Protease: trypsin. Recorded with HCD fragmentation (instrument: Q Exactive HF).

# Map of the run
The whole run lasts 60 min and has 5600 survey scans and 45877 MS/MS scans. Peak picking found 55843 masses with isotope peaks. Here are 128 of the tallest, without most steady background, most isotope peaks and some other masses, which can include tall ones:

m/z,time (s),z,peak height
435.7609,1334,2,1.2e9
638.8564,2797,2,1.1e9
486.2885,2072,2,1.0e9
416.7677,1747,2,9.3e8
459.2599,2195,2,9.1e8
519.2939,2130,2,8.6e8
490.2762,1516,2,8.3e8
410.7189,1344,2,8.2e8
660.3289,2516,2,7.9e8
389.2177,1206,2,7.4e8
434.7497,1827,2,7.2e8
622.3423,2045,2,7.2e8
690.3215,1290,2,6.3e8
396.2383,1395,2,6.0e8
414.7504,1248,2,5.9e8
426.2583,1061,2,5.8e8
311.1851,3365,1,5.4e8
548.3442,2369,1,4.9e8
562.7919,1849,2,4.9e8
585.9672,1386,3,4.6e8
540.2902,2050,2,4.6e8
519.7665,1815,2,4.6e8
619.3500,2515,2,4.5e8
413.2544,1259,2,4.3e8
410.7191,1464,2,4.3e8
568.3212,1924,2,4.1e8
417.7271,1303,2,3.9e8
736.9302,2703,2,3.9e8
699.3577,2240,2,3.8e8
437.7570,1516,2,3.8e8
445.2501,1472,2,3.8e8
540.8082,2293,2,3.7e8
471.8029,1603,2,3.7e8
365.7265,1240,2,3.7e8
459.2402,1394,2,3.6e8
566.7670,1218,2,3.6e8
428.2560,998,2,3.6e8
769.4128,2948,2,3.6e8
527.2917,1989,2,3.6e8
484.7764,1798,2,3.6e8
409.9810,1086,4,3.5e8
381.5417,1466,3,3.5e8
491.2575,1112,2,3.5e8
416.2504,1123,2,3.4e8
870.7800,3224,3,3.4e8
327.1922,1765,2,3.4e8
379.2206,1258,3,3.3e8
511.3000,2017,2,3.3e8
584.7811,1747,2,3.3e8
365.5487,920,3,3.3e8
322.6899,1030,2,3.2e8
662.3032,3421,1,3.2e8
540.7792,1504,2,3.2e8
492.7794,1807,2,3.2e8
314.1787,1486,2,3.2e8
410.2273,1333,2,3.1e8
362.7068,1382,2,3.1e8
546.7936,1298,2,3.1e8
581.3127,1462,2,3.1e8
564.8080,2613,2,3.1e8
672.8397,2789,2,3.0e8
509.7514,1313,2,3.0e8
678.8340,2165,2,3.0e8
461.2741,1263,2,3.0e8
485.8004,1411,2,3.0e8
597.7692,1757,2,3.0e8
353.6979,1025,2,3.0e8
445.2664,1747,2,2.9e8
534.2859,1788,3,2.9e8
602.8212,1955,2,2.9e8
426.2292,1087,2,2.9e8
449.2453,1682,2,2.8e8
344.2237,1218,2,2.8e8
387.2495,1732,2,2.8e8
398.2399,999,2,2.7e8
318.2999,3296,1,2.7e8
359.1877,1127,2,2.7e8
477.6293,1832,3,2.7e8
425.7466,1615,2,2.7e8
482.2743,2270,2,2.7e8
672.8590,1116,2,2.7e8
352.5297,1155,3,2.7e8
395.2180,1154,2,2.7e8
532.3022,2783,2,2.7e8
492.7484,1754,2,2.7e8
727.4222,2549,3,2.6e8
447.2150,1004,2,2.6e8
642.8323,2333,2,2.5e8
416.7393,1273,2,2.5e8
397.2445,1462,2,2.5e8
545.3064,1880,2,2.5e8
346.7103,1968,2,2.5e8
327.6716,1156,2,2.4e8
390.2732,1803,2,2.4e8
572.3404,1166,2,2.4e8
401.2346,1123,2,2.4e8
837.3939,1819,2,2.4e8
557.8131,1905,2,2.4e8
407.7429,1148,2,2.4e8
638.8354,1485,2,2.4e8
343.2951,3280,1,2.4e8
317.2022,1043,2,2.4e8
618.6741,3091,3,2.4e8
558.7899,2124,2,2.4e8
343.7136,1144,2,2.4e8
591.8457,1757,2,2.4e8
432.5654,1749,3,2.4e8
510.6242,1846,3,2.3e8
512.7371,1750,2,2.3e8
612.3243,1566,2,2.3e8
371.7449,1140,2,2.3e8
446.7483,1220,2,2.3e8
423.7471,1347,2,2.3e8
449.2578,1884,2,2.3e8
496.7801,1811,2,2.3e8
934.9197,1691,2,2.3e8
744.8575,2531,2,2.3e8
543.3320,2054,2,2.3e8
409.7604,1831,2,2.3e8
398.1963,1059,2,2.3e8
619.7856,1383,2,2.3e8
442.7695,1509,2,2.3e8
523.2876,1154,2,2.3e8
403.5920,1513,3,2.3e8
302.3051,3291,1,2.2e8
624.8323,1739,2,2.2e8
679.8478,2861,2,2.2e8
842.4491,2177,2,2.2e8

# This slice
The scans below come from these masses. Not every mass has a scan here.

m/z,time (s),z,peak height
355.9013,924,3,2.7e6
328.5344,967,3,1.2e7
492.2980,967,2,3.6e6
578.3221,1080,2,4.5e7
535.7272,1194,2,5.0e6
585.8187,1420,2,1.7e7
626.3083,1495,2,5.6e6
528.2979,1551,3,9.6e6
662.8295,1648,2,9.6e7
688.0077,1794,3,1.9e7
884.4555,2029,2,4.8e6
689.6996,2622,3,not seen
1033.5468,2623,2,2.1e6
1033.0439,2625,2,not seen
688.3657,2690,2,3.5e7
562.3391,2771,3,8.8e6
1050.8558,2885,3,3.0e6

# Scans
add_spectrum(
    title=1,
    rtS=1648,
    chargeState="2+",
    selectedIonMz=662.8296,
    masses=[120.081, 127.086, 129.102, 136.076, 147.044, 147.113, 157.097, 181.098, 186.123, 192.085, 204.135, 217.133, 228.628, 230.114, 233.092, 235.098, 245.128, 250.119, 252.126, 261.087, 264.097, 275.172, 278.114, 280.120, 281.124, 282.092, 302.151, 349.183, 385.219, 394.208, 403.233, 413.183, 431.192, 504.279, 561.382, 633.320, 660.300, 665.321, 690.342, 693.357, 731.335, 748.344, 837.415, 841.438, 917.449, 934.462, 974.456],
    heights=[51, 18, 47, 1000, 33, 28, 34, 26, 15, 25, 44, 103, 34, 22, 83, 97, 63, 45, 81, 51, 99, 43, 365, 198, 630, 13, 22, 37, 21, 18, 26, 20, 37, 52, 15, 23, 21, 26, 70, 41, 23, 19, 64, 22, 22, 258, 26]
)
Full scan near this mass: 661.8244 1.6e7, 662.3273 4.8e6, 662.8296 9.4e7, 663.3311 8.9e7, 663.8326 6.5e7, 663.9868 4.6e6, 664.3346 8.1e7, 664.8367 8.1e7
Top hit: YNIPFGETQAGK (prob. 99%)
Fragment matches:
- 120.08: Imm-F
- 129.10: y1-H2O+
- 136.08: Imm-Y
- 147.11: y1+
- 186.12: y2-H2O+
- 204.14: y2+
- 217.13: int. PF-CO
- 230.11: int. TQ
- 245.13: int. PF
- 250.12: a2+
- 261.09: b2-NH3+
- 275.17: y3+
- 278.11: b2+
- 302.15: int. PFG
- 385.22: y4-H2O+
- 403.23: y4+
- 431.19: int. PFGE
- 504.28: y5+
- 633.32: y6+
- 660.30: int. PFGETQ
- 690.34: y7+
- 837.42: y8+
- 917.45: y9-NH3+
- 934.46: y9+

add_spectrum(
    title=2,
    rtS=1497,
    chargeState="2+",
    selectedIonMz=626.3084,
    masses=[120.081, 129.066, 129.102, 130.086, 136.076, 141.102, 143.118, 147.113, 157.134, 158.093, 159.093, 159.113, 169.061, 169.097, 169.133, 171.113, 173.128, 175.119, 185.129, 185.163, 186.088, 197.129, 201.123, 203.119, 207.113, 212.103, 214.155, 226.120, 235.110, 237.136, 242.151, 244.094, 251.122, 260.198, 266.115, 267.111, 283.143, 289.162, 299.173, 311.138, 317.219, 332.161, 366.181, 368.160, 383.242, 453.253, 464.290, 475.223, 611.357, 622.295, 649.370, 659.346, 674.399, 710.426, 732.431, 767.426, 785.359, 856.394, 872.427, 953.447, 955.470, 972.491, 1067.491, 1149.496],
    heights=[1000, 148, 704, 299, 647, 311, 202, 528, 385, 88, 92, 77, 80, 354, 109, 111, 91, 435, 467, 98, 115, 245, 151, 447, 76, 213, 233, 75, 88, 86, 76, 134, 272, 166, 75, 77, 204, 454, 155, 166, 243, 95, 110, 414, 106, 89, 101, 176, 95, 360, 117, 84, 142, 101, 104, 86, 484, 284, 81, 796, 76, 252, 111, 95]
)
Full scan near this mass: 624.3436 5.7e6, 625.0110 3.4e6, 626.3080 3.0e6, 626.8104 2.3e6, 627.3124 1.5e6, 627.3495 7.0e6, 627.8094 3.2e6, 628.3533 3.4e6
Top hit: LANPAYFADNR (prob. 99%)
Fragment matches:
- 120.08: Imm-F
- 136.08: Imm-Y
- 141.10: int. PA-CO
- 157.13: a2+
- 158.09: y1-NH3+
- 169.10: int. PA
- 175.12: y1+
- 185.13: b2+
- 186.09: int. AN
- 207.11: int. AY-CO
- 212.10: int. NP
- 235.11: int. AY
- 283.14: int. YF-CO
- 289.16: y2+
- 299.17: b3+
- 311.14: int. YF
- 332.16: int. PAY
- 475.22: y4+
- 622.30: y5+
- 785.36: y6+
- 856.39: y7+
- 953.45: y8+
- 1067.49: y9+

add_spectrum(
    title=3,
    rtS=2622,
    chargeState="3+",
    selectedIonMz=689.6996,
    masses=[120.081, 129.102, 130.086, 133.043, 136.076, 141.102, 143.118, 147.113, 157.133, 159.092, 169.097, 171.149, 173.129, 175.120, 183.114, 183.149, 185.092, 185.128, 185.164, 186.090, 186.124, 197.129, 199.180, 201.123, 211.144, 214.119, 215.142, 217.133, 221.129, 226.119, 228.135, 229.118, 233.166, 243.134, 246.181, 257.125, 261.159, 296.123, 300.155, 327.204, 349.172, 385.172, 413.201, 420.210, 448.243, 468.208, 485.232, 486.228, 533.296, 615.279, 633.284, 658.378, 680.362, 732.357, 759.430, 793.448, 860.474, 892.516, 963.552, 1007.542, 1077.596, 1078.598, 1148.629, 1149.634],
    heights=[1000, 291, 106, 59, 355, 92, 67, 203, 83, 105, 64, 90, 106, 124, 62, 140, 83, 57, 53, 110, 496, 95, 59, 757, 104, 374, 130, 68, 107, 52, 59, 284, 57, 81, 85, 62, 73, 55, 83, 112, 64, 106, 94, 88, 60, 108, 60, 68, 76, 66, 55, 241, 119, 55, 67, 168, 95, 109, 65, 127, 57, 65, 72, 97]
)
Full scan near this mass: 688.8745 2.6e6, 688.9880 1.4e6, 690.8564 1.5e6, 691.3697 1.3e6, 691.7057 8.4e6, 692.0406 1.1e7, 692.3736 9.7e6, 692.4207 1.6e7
Top hit: NVIPSEATFVFTTPLSDVK as its M+2 isotope (prob. 99%)
Fragment matches:
- 120.08: Imm-F
- 129.10: y1-H2O+
- 130.09: y1-NH3+
- 147.11: y1+
- 186.12: a2+
- 214.12: b2+
- 246.18: y2+
- 300.16: int. TTP
- 327.20: b3+
- 385.17: int. PSEA
- 413.20: int. PLSD
- 448.24: y4+
- 633.28: int. PSEATF
- 658.38: y6+
- 759.43: y7+
- 860.47: y8+
- 1007.54: y9+

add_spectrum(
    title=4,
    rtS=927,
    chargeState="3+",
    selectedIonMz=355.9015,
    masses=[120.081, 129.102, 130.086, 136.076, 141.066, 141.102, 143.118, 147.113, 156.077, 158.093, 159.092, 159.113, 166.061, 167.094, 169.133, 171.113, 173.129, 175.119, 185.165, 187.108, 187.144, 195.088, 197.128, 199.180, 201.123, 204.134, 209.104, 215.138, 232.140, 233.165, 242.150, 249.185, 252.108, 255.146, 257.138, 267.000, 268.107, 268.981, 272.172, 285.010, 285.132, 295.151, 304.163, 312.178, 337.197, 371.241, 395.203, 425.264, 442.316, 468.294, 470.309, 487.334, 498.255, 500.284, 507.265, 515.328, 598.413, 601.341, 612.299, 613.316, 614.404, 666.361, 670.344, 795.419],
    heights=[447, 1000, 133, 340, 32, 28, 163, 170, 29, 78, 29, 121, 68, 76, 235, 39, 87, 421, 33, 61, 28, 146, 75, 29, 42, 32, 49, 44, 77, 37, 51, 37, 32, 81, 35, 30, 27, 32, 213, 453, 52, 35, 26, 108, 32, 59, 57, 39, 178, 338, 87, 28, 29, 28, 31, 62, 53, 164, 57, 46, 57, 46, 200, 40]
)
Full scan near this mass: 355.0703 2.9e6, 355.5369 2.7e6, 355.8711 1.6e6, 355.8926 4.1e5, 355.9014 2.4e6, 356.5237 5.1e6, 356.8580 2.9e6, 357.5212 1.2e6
Top hit: RLSLKPVPR (prob. 99%)
Fragment matches:
- 158.09: y1-NH3+
- 175.12: y1+
- 255.15: y2-NH3+
- 272.17: y2+
- 371.24: y3+
- 442.32: a4+
- 468.29: y4+
- 470.31: b4+

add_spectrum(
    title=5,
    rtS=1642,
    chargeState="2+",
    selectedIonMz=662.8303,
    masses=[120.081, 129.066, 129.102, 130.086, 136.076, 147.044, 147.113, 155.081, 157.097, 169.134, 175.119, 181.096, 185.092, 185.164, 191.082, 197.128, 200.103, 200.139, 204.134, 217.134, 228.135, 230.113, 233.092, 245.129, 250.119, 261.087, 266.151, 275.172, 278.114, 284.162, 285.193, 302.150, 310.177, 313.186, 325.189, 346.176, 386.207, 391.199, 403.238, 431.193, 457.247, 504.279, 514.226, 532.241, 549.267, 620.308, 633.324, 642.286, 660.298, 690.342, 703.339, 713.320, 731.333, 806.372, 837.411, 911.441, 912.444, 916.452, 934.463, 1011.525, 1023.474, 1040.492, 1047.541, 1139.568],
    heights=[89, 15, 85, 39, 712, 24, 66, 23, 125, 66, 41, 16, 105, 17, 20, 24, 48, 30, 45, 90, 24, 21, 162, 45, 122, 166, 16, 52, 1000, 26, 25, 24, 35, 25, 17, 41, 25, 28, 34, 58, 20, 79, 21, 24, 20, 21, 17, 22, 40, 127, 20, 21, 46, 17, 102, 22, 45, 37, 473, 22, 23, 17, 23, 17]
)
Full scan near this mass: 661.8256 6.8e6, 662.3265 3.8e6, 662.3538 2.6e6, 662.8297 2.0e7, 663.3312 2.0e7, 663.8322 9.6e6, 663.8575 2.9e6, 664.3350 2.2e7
The same precursor as scan 1 and at about the same time. Recurring here: that scan's y1+, y2+, y3+, y5+, y6+, y7+, y8+ and y9+.
Top hit: YNIPFGETQAGK (prob. 99%)
Fragment matches:
- 120.08: Imm-F
- 129.07: int. AG
- 129.10: y1-H2O+
- 130.09: y1-NH3+
- 136.08: Imm-Y
- 147.11: y1+
- 200.10: int. QA
- 200.14: int. NI-CO
- 204.13: y2+
- 217.13: int. PF-CO
- 228.14: int. NI
- 230.11: int. TQ
- 245.13: int. PF
- 250.12: a2+
- 261.09: b2-NH3+
- 275.17: y3+
- 278.11: b2+
- 302.15: int. PFG
- 325.19: int. NIP
- 386.21: y4-NH3+
- 391.20: b3+
- 431.19: int. PFGE
- 504.28: y5+
- 532.24: int. PFGET
- 633.32: y6+
- 660.30: int. PFGETQ
- 690.34: y7+
- 837.41: y8+
- 916.45: y9-H2O+
- 934.46: y9+
- 1047.54: y10+

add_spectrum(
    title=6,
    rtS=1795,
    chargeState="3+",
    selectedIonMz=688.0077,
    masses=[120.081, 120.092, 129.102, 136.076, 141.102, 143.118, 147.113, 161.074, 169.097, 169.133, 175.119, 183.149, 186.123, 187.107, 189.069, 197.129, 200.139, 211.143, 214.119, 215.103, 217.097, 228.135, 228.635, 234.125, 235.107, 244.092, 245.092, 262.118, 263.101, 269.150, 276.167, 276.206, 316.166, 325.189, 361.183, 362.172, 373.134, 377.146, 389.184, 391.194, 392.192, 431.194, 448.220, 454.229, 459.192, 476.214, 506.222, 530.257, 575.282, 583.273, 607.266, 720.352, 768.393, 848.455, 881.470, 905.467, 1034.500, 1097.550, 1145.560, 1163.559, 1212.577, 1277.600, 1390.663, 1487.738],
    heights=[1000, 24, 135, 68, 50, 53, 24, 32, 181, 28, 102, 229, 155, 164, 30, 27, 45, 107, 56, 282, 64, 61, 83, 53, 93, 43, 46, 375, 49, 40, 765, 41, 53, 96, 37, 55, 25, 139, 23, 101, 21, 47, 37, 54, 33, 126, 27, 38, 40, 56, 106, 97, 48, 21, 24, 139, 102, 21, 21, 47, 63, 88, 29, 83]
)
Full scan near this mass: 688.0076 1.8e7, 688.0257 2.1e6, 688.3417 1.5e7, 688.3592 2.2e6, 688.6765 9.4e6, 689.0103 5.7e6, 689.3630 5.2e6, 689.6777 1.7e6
Top hit: VDFNVPLNEEGKITDDTR (prob. 99%)
Fragment matches:
- 120.08: Imm-F
- 169.13: int. VP-CO
- 175.12: y1+
- 183.15: int. PL-CO
- 186.12: int. GK
- 187.11: a2+
- 197.13: int. VP
- 200.14: int. LN-CO
- 211.14: int. PL
- 214.12: int. NV
- 215.10: b2+
- 228.14: int. LN
- 234.13: int. FN-CO
- 235.11: int. DF-CO
- 244.09: int. NE
- 262.12: int. FN
- 263.10: int. DF
- 276.17: y2+
- 325.19: int. PLN
- 362.17: b3+
- 373.13: int. NEE
- 377.15: int. DFN
- 391.19: y3+
- 448.22: a4+
- 454.23: int. PLNE
- 459.19: b4-NH3+
- 476.21: b4+
- 506.22: y4+
- 575.28: b5+
- 583.27: int. PLNEE
- 607.27: y5+
- 720.35: y6+
- 768.39: b7-NH3+
- 848.46: y7+
- 905.47: y8+
- 1034.50: y9+
- 1163.56: y10+
- 1277.60: y11+
- 1487.74: y13+

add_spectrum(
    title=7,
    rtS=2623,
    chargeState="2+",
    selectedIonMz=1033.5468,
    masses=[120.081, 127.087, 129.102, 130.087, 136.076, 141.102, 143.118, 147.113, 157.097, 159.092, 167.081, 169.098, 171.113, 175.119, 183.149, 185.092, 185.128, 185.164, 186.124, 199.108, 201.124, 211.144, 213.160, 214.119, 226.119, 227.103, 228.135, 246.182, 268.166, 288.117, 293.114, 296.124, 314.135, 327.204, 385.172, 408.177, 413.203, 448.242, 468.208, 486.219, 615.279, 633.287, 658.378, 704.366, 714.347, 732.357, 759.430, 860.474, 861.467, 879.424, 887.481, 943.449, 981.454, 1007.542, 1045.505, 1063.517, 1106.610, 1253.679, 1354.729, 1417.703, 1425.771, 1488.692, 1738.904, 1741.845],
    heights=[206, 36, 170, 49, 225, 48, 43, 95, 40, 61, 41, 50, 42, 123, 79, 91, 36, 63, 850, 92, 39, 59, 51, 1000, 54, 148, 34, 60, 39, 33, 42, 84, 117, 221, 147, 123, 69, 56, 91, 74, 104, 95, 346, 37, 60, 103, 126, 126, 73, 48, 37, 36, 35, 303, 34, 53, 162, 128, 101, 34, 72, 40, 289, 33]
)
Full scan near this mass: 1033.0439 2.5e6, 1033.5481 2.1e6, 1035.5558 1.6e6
Top hit: NVIPSEATFVFTTPLSDVK as its M+1 isotope (prob. 99%)
Fragment matches:
- 120.08: Imm-F
- 129.10: y1-H2O+
- 130.09: y1-NH3+
- 147.11: y1+
- 157.10: int. PS-CO
- 167.08: int. PS-H2O
- 171.11: int. TP-CO
- 183.15: int. IP-CO
- 185.09: int. PS
- 185.16: int. VI-CO
- 186.12: a2+
- 199.11: int. TP
- 201.12: int. LS
- 211.14: int. IP
- 213.16: int. VI
- 214.12: b2+
- 246.18: y2+
- 288.12: int. SEA
- 296.12: int. PSE-H2O
- 314.14: int. PSE
- 327.20: b3+
- 385.17: int. PSEA
- 413.20: int. PLSD
- 448.24: y4+
- 486.22: int. PSEAT
- 633.29: int. PSEATF
- 658.38: y6+
- 759.43: y7+
- 860.47: y8+
- 1007.54: y9+
- 1106.61: y10+
- 1253.68: y11+
- 1354.73: y12+
- 1425.77: y13+
- 1738.90: y16+

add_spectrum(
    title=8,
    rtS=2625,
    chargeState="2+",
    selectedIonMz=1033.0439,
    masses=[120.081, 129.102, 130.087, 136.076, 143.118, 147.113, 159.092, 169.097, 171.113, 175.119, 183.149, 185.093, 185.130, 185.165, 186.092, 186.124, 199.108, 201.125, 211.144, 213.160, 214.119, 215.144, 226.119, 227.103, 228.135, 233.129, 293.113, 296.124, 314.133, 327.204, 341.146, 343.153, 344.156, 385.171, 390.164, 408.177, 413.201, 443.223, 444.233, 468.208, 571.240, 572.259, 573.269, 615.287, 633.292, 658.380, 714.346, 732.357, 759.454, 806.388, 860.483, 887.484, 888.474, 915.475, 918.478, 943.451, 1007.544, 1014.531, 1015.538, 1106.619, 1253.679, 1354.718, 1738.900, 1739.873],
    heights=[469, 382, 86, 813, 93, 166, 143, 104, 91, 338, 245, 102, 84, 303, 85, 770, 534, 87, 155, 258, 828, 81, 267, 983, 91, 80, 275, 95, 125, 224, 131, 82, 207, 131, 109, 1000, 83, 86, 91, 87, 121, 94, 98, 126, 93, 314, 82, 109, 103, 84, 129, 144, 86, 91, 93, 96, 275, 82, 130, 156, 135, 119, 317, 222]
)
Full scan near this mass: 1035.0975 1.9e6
Top hit: NVIPSEATFVFTTPLSDVK (prob. 99%)
Fragment matches:
- 120.08: Imm-F
- 129.10: y1-H2O+
- 130.09: y1-NH3+
- 147.11: y1+
- 186.12: a2+
- 214.12: b2+
- 296.12: int. PSE-H2O
- 314.13: int. PSE
- 327.20: b3+
- 385.17: int. PSEA
- 633.29: int. PSEATF
- 658.38: y6+
- 860.48: y8+
- 1007.54: y9+
- 1106.62: y10+
- 1253.68: y11+
- 1354.72: y12+
- 1738.90: y16+

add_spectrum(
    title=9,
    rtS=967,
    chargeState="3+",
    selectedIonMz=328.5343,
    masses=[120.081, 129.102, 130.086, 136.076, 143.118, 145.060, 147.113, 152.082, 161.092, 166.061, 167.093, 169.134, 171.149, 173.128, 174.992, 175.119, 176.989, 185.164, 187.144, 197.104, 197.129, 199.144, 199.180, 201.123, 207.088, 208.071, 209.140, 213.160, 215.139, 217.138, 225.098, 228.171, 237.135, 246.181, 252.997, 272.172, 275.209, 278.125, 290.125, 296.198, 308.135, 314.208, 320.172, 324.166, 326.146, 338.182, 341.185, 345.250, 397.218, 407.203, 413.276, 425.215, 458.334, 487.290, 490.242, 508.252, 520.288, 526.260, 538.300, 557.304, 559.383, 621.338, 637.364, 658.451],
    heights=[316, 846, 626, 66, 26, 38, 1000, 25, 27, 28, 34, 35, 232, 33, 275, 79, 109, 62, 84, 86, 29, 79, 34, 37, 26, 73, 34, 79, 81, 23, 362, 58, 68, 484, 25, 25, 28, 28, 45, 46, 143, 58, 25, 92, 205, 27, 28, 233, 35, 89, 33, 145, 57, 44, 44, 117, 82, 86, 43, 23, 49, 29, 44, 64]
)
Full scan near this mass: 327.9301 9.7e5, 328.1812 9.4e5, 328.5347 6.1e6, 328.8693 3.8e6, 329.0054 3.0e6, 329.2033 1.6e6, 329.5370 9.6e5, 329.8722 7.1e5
Top hit: TSHVTIVVK (prob. 99%)
Fragment matches:
- 129.10: y1-H2O+
- 130.09: y1-NH3+
- 147.11: y1+
- 161.09: a2+
- 171.15: int. VV-CO
- 173.13: y3++
- 185.16: int. IV-CO
- 187.14: int. TI-CO
- 197.10: int. SH-CO
- 197.13: int. TI-H2O
- 199.14: int. VV
- 201.12: int. VT
- 207.09: int. SH-H2O
- 209.14: int. HV-CO
- 213.16: int. IV
- 215.14: int. TI
- 225.10: int. SH
- 228.17: y2-H2O+
- 237.14: int. HV
- 246.18: y2+
- 296.20: int. VTI-H2O
- 308.14: b3-H2O+
- 314.21: int. VTI
- 320.17: int. HVT-H2O
- 324.17: int. SHV
- 326.15: b3+
- 338.18: int. HVT
- 345.25: y3+
- 397.22: a4+
- 407.20: b4-H2O+
- 413.28: int. VTIV
- 425.22: b4+
- 458.33: y4+
- 508.25: b5-H2O+
- 526.26: b5+
- 559.38: y5+
- 621.34: b6-H2O+
- 658.45: y6+

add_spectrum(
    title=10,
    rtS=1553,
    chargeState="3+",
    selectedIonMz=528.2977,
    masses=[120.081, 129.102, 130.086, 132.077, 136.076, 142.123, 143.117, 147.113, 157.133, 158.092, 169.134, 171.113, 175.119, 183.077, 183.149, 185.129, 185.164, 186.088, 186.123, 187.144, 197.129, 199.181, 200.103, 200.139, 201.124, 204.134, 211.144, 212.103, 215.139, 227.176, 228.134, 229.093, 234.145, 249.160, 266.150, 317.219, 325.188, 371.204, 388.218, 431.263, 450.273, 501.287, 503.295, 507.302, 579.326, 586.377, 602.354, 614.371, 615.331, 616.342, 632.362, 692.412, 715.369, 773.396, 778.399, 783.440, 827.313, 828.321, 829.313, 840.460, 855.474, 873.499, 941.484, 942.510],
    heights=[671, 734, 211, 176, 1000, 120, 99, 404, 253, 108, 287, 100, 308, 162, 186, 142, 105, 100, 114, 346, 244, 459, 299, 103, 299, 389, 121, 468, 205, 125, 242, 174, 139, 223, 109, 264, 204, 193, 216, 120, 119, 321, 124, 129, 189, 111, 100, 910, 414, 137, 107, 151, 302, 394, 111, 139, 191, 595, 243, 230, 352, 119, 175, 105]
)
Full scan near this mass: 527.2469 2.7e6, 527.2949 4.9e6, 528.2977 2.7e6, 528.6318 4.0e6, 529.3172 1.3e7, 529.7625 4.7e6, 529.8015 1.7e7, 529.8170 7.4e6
Top hit: KC(cam)VILPVSAPFHSK (prob. 99%)
Fragment matches:
- 120.08: Imm-F
- 129.10: y1-H2O+
- 130.09: y1-NH3+
- 147.11: y1+
- 234.15: y2+
- 371.20: y3+
- 501.29: b4+
- 586.38: a5+
- 614.37: b5+
- 615.33: y5+
- 773.40: y7+

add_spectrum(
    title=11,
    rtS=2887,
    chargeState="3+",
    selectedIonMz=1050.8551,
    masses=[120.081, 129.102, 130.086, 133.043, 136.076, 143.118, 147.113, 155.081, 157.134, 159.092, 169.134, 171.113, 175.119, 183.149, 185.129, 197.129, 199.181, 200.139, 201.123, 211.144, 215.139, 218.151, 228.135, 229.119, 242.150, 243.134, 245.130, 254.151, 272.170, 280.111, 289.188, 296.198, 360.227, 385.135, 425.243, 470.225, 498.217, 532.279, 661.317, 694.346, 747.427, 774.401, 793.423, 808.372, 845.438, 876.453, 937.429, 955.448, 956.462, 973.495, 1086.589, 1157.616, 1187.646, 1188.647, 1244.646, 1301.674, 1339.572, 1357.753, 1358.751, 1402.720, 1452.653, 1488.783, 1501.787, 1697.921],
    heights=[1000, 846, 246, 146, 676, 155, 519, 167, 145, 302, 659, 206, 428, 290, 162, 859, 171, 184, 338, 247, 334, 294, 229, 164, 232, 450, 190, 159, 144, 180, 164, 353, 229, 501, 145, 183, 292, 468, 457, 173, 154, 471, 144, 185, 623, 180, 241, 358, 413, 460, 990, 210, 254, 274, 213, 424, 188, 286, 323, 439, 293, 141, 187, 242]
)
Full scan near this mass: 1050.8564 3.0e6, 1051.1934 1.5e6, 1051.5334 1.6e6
Top hit: ELLSSYDFPGDDIPVVTGSALQALEGDAAAK as its M+1 isotope (prob. 99%)
Fragment matches:
- 120.08: Imm-F
- 129.10: y1-H2O+
- 130.09: y1-NH3+
- 136.08: Imm-Y
- 147.11: y1+
- 155.08: int. PG
- 157.13: int. AL-CO
- 169.13: int. PV-CO
- 183.15: int. IP-CO
- 185.13: int. AL
- 197.13: int. PV
- 200.14: y2-H2O+
- 201.12: y2-NH3+
- 211.14: int. IP
- 215.14: a2+
- 218.15: y2+
- 229.12: int. DI
- 242.15: int. LQ
- 243.13: b2+
- 245.13: int. FP
- 289.19: y3+
- 296.20: int. PVV
- 360.23: y4+
- 385.14: int. PGDD
- 425.24: b4-H2O+
- 498.22: int. PGDDI
- 532.28: y6+
- 661.32: y7+
- 774.40: y8+
- 808.37: b7+
- 845.44: y9+
- 937.43: b8-H2O+
- 955.45: b8+
- 956.46: y10-NH3+
- 973.50: y10+
- 1086.59: y11+
- 1157.62: y12+
- 1244.65: y13+
- 1301.67: y14+
- 1339.57: b12+
- 1402.72: y15+
- 1452.65: b13+
- 1501.79: y16+
- 1697.92: y18+

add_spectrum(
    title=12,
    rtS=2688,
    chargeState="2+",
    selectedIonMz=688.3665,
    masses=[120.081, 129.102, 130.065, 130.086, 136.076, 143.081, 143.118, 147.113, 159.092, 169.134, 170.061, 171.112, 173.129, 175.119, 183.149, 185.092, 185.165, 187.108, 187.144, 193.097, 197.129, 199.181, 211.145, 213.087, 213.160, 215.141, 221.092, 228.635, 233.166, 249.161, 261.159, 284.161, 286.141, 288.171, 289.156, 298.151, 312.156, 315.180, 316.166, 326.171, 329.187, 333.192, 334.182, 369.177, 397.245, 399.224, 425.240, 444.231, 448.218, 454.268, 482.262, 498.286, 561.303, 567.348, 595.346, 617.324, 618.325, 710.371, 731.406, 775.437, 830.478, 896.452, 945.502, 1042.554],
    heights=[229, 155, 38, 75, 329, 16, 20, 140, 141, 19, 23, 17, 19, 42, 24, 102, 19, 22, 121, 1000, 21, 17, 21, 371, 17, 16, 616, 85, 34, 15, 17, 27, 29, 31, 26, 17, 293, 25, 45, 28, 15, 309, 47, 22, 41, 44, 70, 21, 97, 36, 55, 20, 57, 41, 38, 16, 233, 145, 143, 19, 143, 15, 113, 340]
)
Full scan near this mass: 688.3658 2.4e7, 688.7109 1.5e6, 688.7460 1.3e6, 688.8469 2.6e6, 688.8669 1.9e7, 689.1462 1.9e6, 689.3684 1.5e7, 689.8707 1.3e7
Top hit: GYLPDVLGLDWK (prob. 99%)
Fragment matches:
- 129.10: y1-H2O+
- 130.09: y1-NH3+
- 136.08: Imm-Y
- 143.12: int. LG-CO
- 147.11: y1+
- 159.09: Imm-W
- 171.11: int. LG
- 183.15: int. LP-CO
- 185.09: int. PD-CO
- 185.17: int. VL-CO
- 193.10: a2+
- 211.15: int. LP
- 213.09: int. PD
- 213.16: int. VL
- 221.09: b2+
- 286.14: int. GLD
- 312.16: int. PDV
- 315.18: y2-H2O+
- 316.17: b3-H2O+
- 326.17: int. LPD
- 333.19: y2+
- 399.22: int. LGLD
- 425.24: int. LPDV
- 448.22: y3+
- 482.26: int. PDVLG
- 561.30: y4+
- 595.35: int. PDVLGL
- 618.33: y5+
- 731.41: y6+
- 830.48: y7+
- 945.50: y8+
- 1042.55: y9+

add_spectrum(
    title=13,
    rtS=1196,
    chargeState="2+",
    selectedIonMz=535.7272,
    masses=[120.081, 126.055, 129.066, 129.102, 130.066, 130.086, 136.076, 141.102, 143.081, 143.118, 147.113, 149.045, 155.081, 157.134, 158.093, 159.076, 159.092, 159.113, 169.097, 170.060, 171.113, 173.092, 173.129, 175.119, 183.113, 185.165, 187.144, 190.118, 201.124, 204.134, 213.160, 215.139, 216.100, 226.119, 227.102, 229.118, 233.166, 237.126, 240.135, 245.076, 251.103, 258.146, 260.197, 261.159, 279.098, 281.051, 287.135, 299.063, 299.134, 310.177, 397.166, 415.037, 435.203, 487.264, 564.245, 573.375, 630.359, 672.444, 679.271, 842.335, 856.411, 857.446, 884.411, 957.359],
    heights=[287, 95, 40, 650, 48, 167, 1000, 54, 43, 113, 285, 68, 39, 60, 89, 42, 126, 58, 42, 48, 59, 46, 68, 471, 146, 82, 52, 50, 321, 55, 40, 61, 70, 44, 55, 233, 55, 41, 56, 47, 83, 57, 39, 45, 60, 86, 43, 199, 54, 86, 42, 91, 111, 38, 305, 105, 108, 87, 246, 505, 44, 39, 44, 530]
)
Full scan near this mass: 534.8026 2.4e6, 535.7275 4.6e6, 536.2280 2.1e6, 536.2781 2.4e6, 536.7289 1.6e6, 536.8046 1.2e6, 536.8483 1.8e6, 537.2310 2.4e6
Top hit: IDYDEMER (prob. 99%)
Fragment matches:
- 136.08: Imm-Y
- 158.09: y1-NH3+
- 175.12: y1+
- 201.12: a2+
- 229.12: b2+
- 245.08: int. DE
- 251.10: int. DY-CO
- 279.10: int. DY
- 287.14: y2-NH3+
- 435.20: y3+
- 564.25: y4+
- 679.27: y5+
- 842.34: y6+
- 957.36: y7+

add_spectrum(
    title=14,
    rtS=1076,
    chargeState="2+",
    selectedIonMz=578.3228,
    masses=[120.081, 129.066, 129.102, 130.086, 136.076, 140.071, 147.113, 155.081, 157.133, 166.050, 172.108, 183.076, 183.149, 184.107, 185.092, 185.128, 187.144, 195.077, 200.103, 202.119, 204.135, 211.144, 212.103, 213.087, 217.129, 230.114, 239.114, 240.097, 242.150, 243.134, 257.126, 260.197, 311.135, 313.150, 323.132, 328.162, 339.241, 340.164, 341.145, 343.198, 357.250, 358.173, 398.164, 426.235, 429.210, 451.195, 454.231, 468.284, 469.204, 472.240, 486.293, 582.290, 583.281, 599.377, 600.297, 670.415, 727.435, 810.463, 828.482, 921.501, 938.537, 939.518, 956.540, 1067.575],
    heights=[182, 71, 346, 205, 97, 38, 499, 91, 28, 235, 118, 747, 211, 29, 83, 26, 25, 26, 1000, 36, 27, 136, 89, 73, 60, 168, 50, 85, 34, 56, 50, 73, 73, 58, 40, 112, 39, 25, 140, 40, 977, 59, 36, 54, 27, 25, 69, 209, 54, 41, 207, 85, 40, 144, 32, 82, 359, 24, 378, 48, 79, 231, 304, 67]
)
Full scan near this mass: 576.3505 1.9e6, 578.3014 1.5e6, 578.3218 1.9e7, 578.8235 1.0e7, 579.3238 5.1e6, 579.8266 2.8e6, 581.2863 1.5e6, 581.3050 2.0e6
Top hit: AQQTGAIEPIK (prob. 99%)
Fragment matches:
- 129.07: int. GA
- 129.10: y1-H2O+
- 130.09: y1-NH3+
- 147.11: y1+
- 157.13: int. AI-CO
- 172.11: a2+
- 183.08: b2-NH3+
- 183.15: int. PI-CO
- 185.13: int. AI
- 200.10: b2+
- 202.12: int. QT-CO
- 211.14: int. PI
- 212.10: int. QT-H2O
- 230.11: int. QT
- 242.15: int. GAI
- 243.13: int. IE
- 257.13: int. QQ
- 260.20: y2+
- 311.14: b3-NH3+
- 328.16: b3+
- 339.24: y3-H2O+
- 340.16: int. QQT-H2O
- 343.20: int. TGAI
- 357.25: y3+
- 358.17: int. QQT
- 429.21: b4+
- 468.28: y4-H2O+
- 469.20: b5-NH3+
- 486.29: y4+
- 599.38: y5+
- 670.42: y6+
- 727.44: y7+
- 828.48: y8+
- 938.54: y9-H2O+
- 939.52: y9-NH3+
- 956.54: y9+
- 1067.58: y10-NH3+

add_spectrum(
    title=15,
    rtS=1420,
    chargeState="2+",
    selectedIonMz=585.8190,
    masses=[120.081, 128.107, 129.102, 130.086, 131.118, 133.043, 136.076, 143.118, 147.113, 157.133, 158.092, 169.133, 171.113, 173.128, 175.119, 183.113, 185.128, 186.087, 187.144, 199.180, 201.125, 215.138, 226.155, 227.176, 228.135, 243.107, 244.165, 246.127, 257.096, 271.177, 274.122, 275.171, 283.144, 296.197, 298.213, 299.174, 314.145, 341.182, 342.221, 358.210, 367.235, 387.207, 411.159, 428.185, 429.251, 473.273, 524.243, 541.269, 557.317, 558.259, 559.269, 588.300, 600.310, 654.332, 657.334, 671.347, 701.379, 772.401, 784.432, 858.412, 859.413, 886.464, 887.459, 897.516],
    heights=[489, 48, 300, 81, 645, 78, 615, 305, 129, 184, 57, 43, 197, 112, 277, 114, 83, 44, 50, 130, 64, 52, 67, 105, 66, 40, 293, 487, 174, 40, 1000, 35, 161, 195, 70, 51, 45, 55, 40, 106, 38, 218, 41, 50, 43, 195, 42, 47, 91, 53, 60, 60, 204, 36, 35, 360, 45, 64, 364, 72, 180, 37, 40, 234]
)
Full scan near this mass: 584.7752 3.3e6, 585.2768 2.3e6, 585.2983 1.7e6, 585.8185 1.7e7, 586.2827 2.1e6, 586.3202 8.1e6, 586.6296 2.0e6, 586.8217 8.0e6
Top hit: LC(cam)ILAGNANPK (prob. 99%)
Fragment matches:
- 129.10: y1-H2O+
- 130.09: y1-NH3+
- 133.04: Imm-C(cam)
- 147.11: y1+
- 226.16: y2-H2O+
- 243.11: int. AGN
- 244.17: y2+
- 246.13: a2+
- 274.12: b2+
- 298.21: int. ILA
- 314.15: int. AGNA
- 341.18: y3-NH3+
- 358.21: y3+
- 387.21: b3+
- 429.25: y4+
- 600.31: y6+
- 671.35: y7+
- 784.43: y8+
- 897.52: y9+

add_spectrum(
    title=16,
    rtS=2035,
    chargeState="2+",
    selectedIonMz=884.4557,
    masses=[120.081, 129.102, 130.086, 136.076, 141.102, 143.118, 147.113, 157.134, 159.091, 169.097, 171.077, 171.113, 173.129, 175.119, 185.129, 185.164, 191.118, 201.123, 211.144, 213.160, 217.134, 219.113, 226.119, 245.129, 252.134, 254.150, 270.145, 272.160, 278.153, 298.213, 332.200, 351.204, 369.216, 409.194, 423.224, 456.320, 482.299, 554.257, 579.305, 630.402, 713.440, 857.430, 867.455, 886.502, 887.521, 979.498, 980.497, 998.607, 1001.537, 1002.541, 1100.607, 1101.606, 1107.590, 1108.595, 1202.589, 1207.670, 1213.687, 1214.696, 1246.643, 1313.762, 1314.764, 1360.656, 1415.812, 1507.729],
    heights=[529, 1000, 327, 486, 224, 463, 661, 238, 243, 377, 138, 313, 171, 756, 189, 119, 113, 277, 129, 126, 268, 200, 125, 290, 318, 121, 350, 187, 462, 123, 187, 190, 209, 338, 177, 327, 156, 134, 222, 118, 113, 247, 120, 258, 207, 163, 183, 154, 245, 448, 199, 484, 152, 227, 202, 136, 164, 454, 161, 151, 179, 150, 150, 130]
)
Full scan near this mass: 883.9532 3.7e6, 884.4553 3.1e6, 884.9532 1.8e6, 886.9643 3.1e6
Top hit: GLTSSDVKDTALGIMMK as its M+1 isotope (prob. 99%)
Fragment matches:
- 129.10: y1-H2O+
- 130.09: y1-NH3+
- 143.12: a2+
- 147.11: y1+
- 171.11: b2+
- 254.15: b3-H2O+
- 272.16: b3+
- 278.15: y2+
- 409.19: y3+
- 579.31: y5+
- 979.50: y9+
- 980.50: y9+ 13C
- 1107.59: y10+
- 1108.60: y10+ 13C

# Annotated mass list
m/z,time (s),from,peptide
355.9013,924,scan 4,RLSLKPVPR
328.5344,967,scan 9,TSHVTIVVK
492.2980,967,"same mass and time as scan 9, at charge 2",TSHVTIVVK
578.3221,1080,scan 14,AQQTGAIEPIK
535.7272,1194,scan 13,IDYDEMER
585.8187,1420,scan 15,LC(cam)ILAGNANPK
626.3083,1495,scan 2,LANPAYFADNR
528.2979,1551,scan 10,KC(cam)VILPVSAPFHSK
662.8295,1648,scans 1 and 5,YNIPFGETQAGK
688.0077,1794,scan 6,VDFNVPLNEEGKITDDTR
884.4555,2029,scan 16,GLTSSDVKDTALGIMMK as its M+1 isotope
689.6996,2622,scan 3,NVIPSEATFVFTTPLSDVK as its M+2 isotope
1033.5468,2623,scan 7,NVIPSEATFVFTTPLSDVK as its M+1 isotope
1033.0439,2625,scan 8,NVIPSEATFVFTTPLSDVK
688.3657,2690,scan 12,GYLPDVLGLDWK
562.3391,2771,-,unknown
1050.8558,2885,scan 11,ELLSSYDFPGDDIPVVTGSALQALEGDAAAK as its M+1 isotope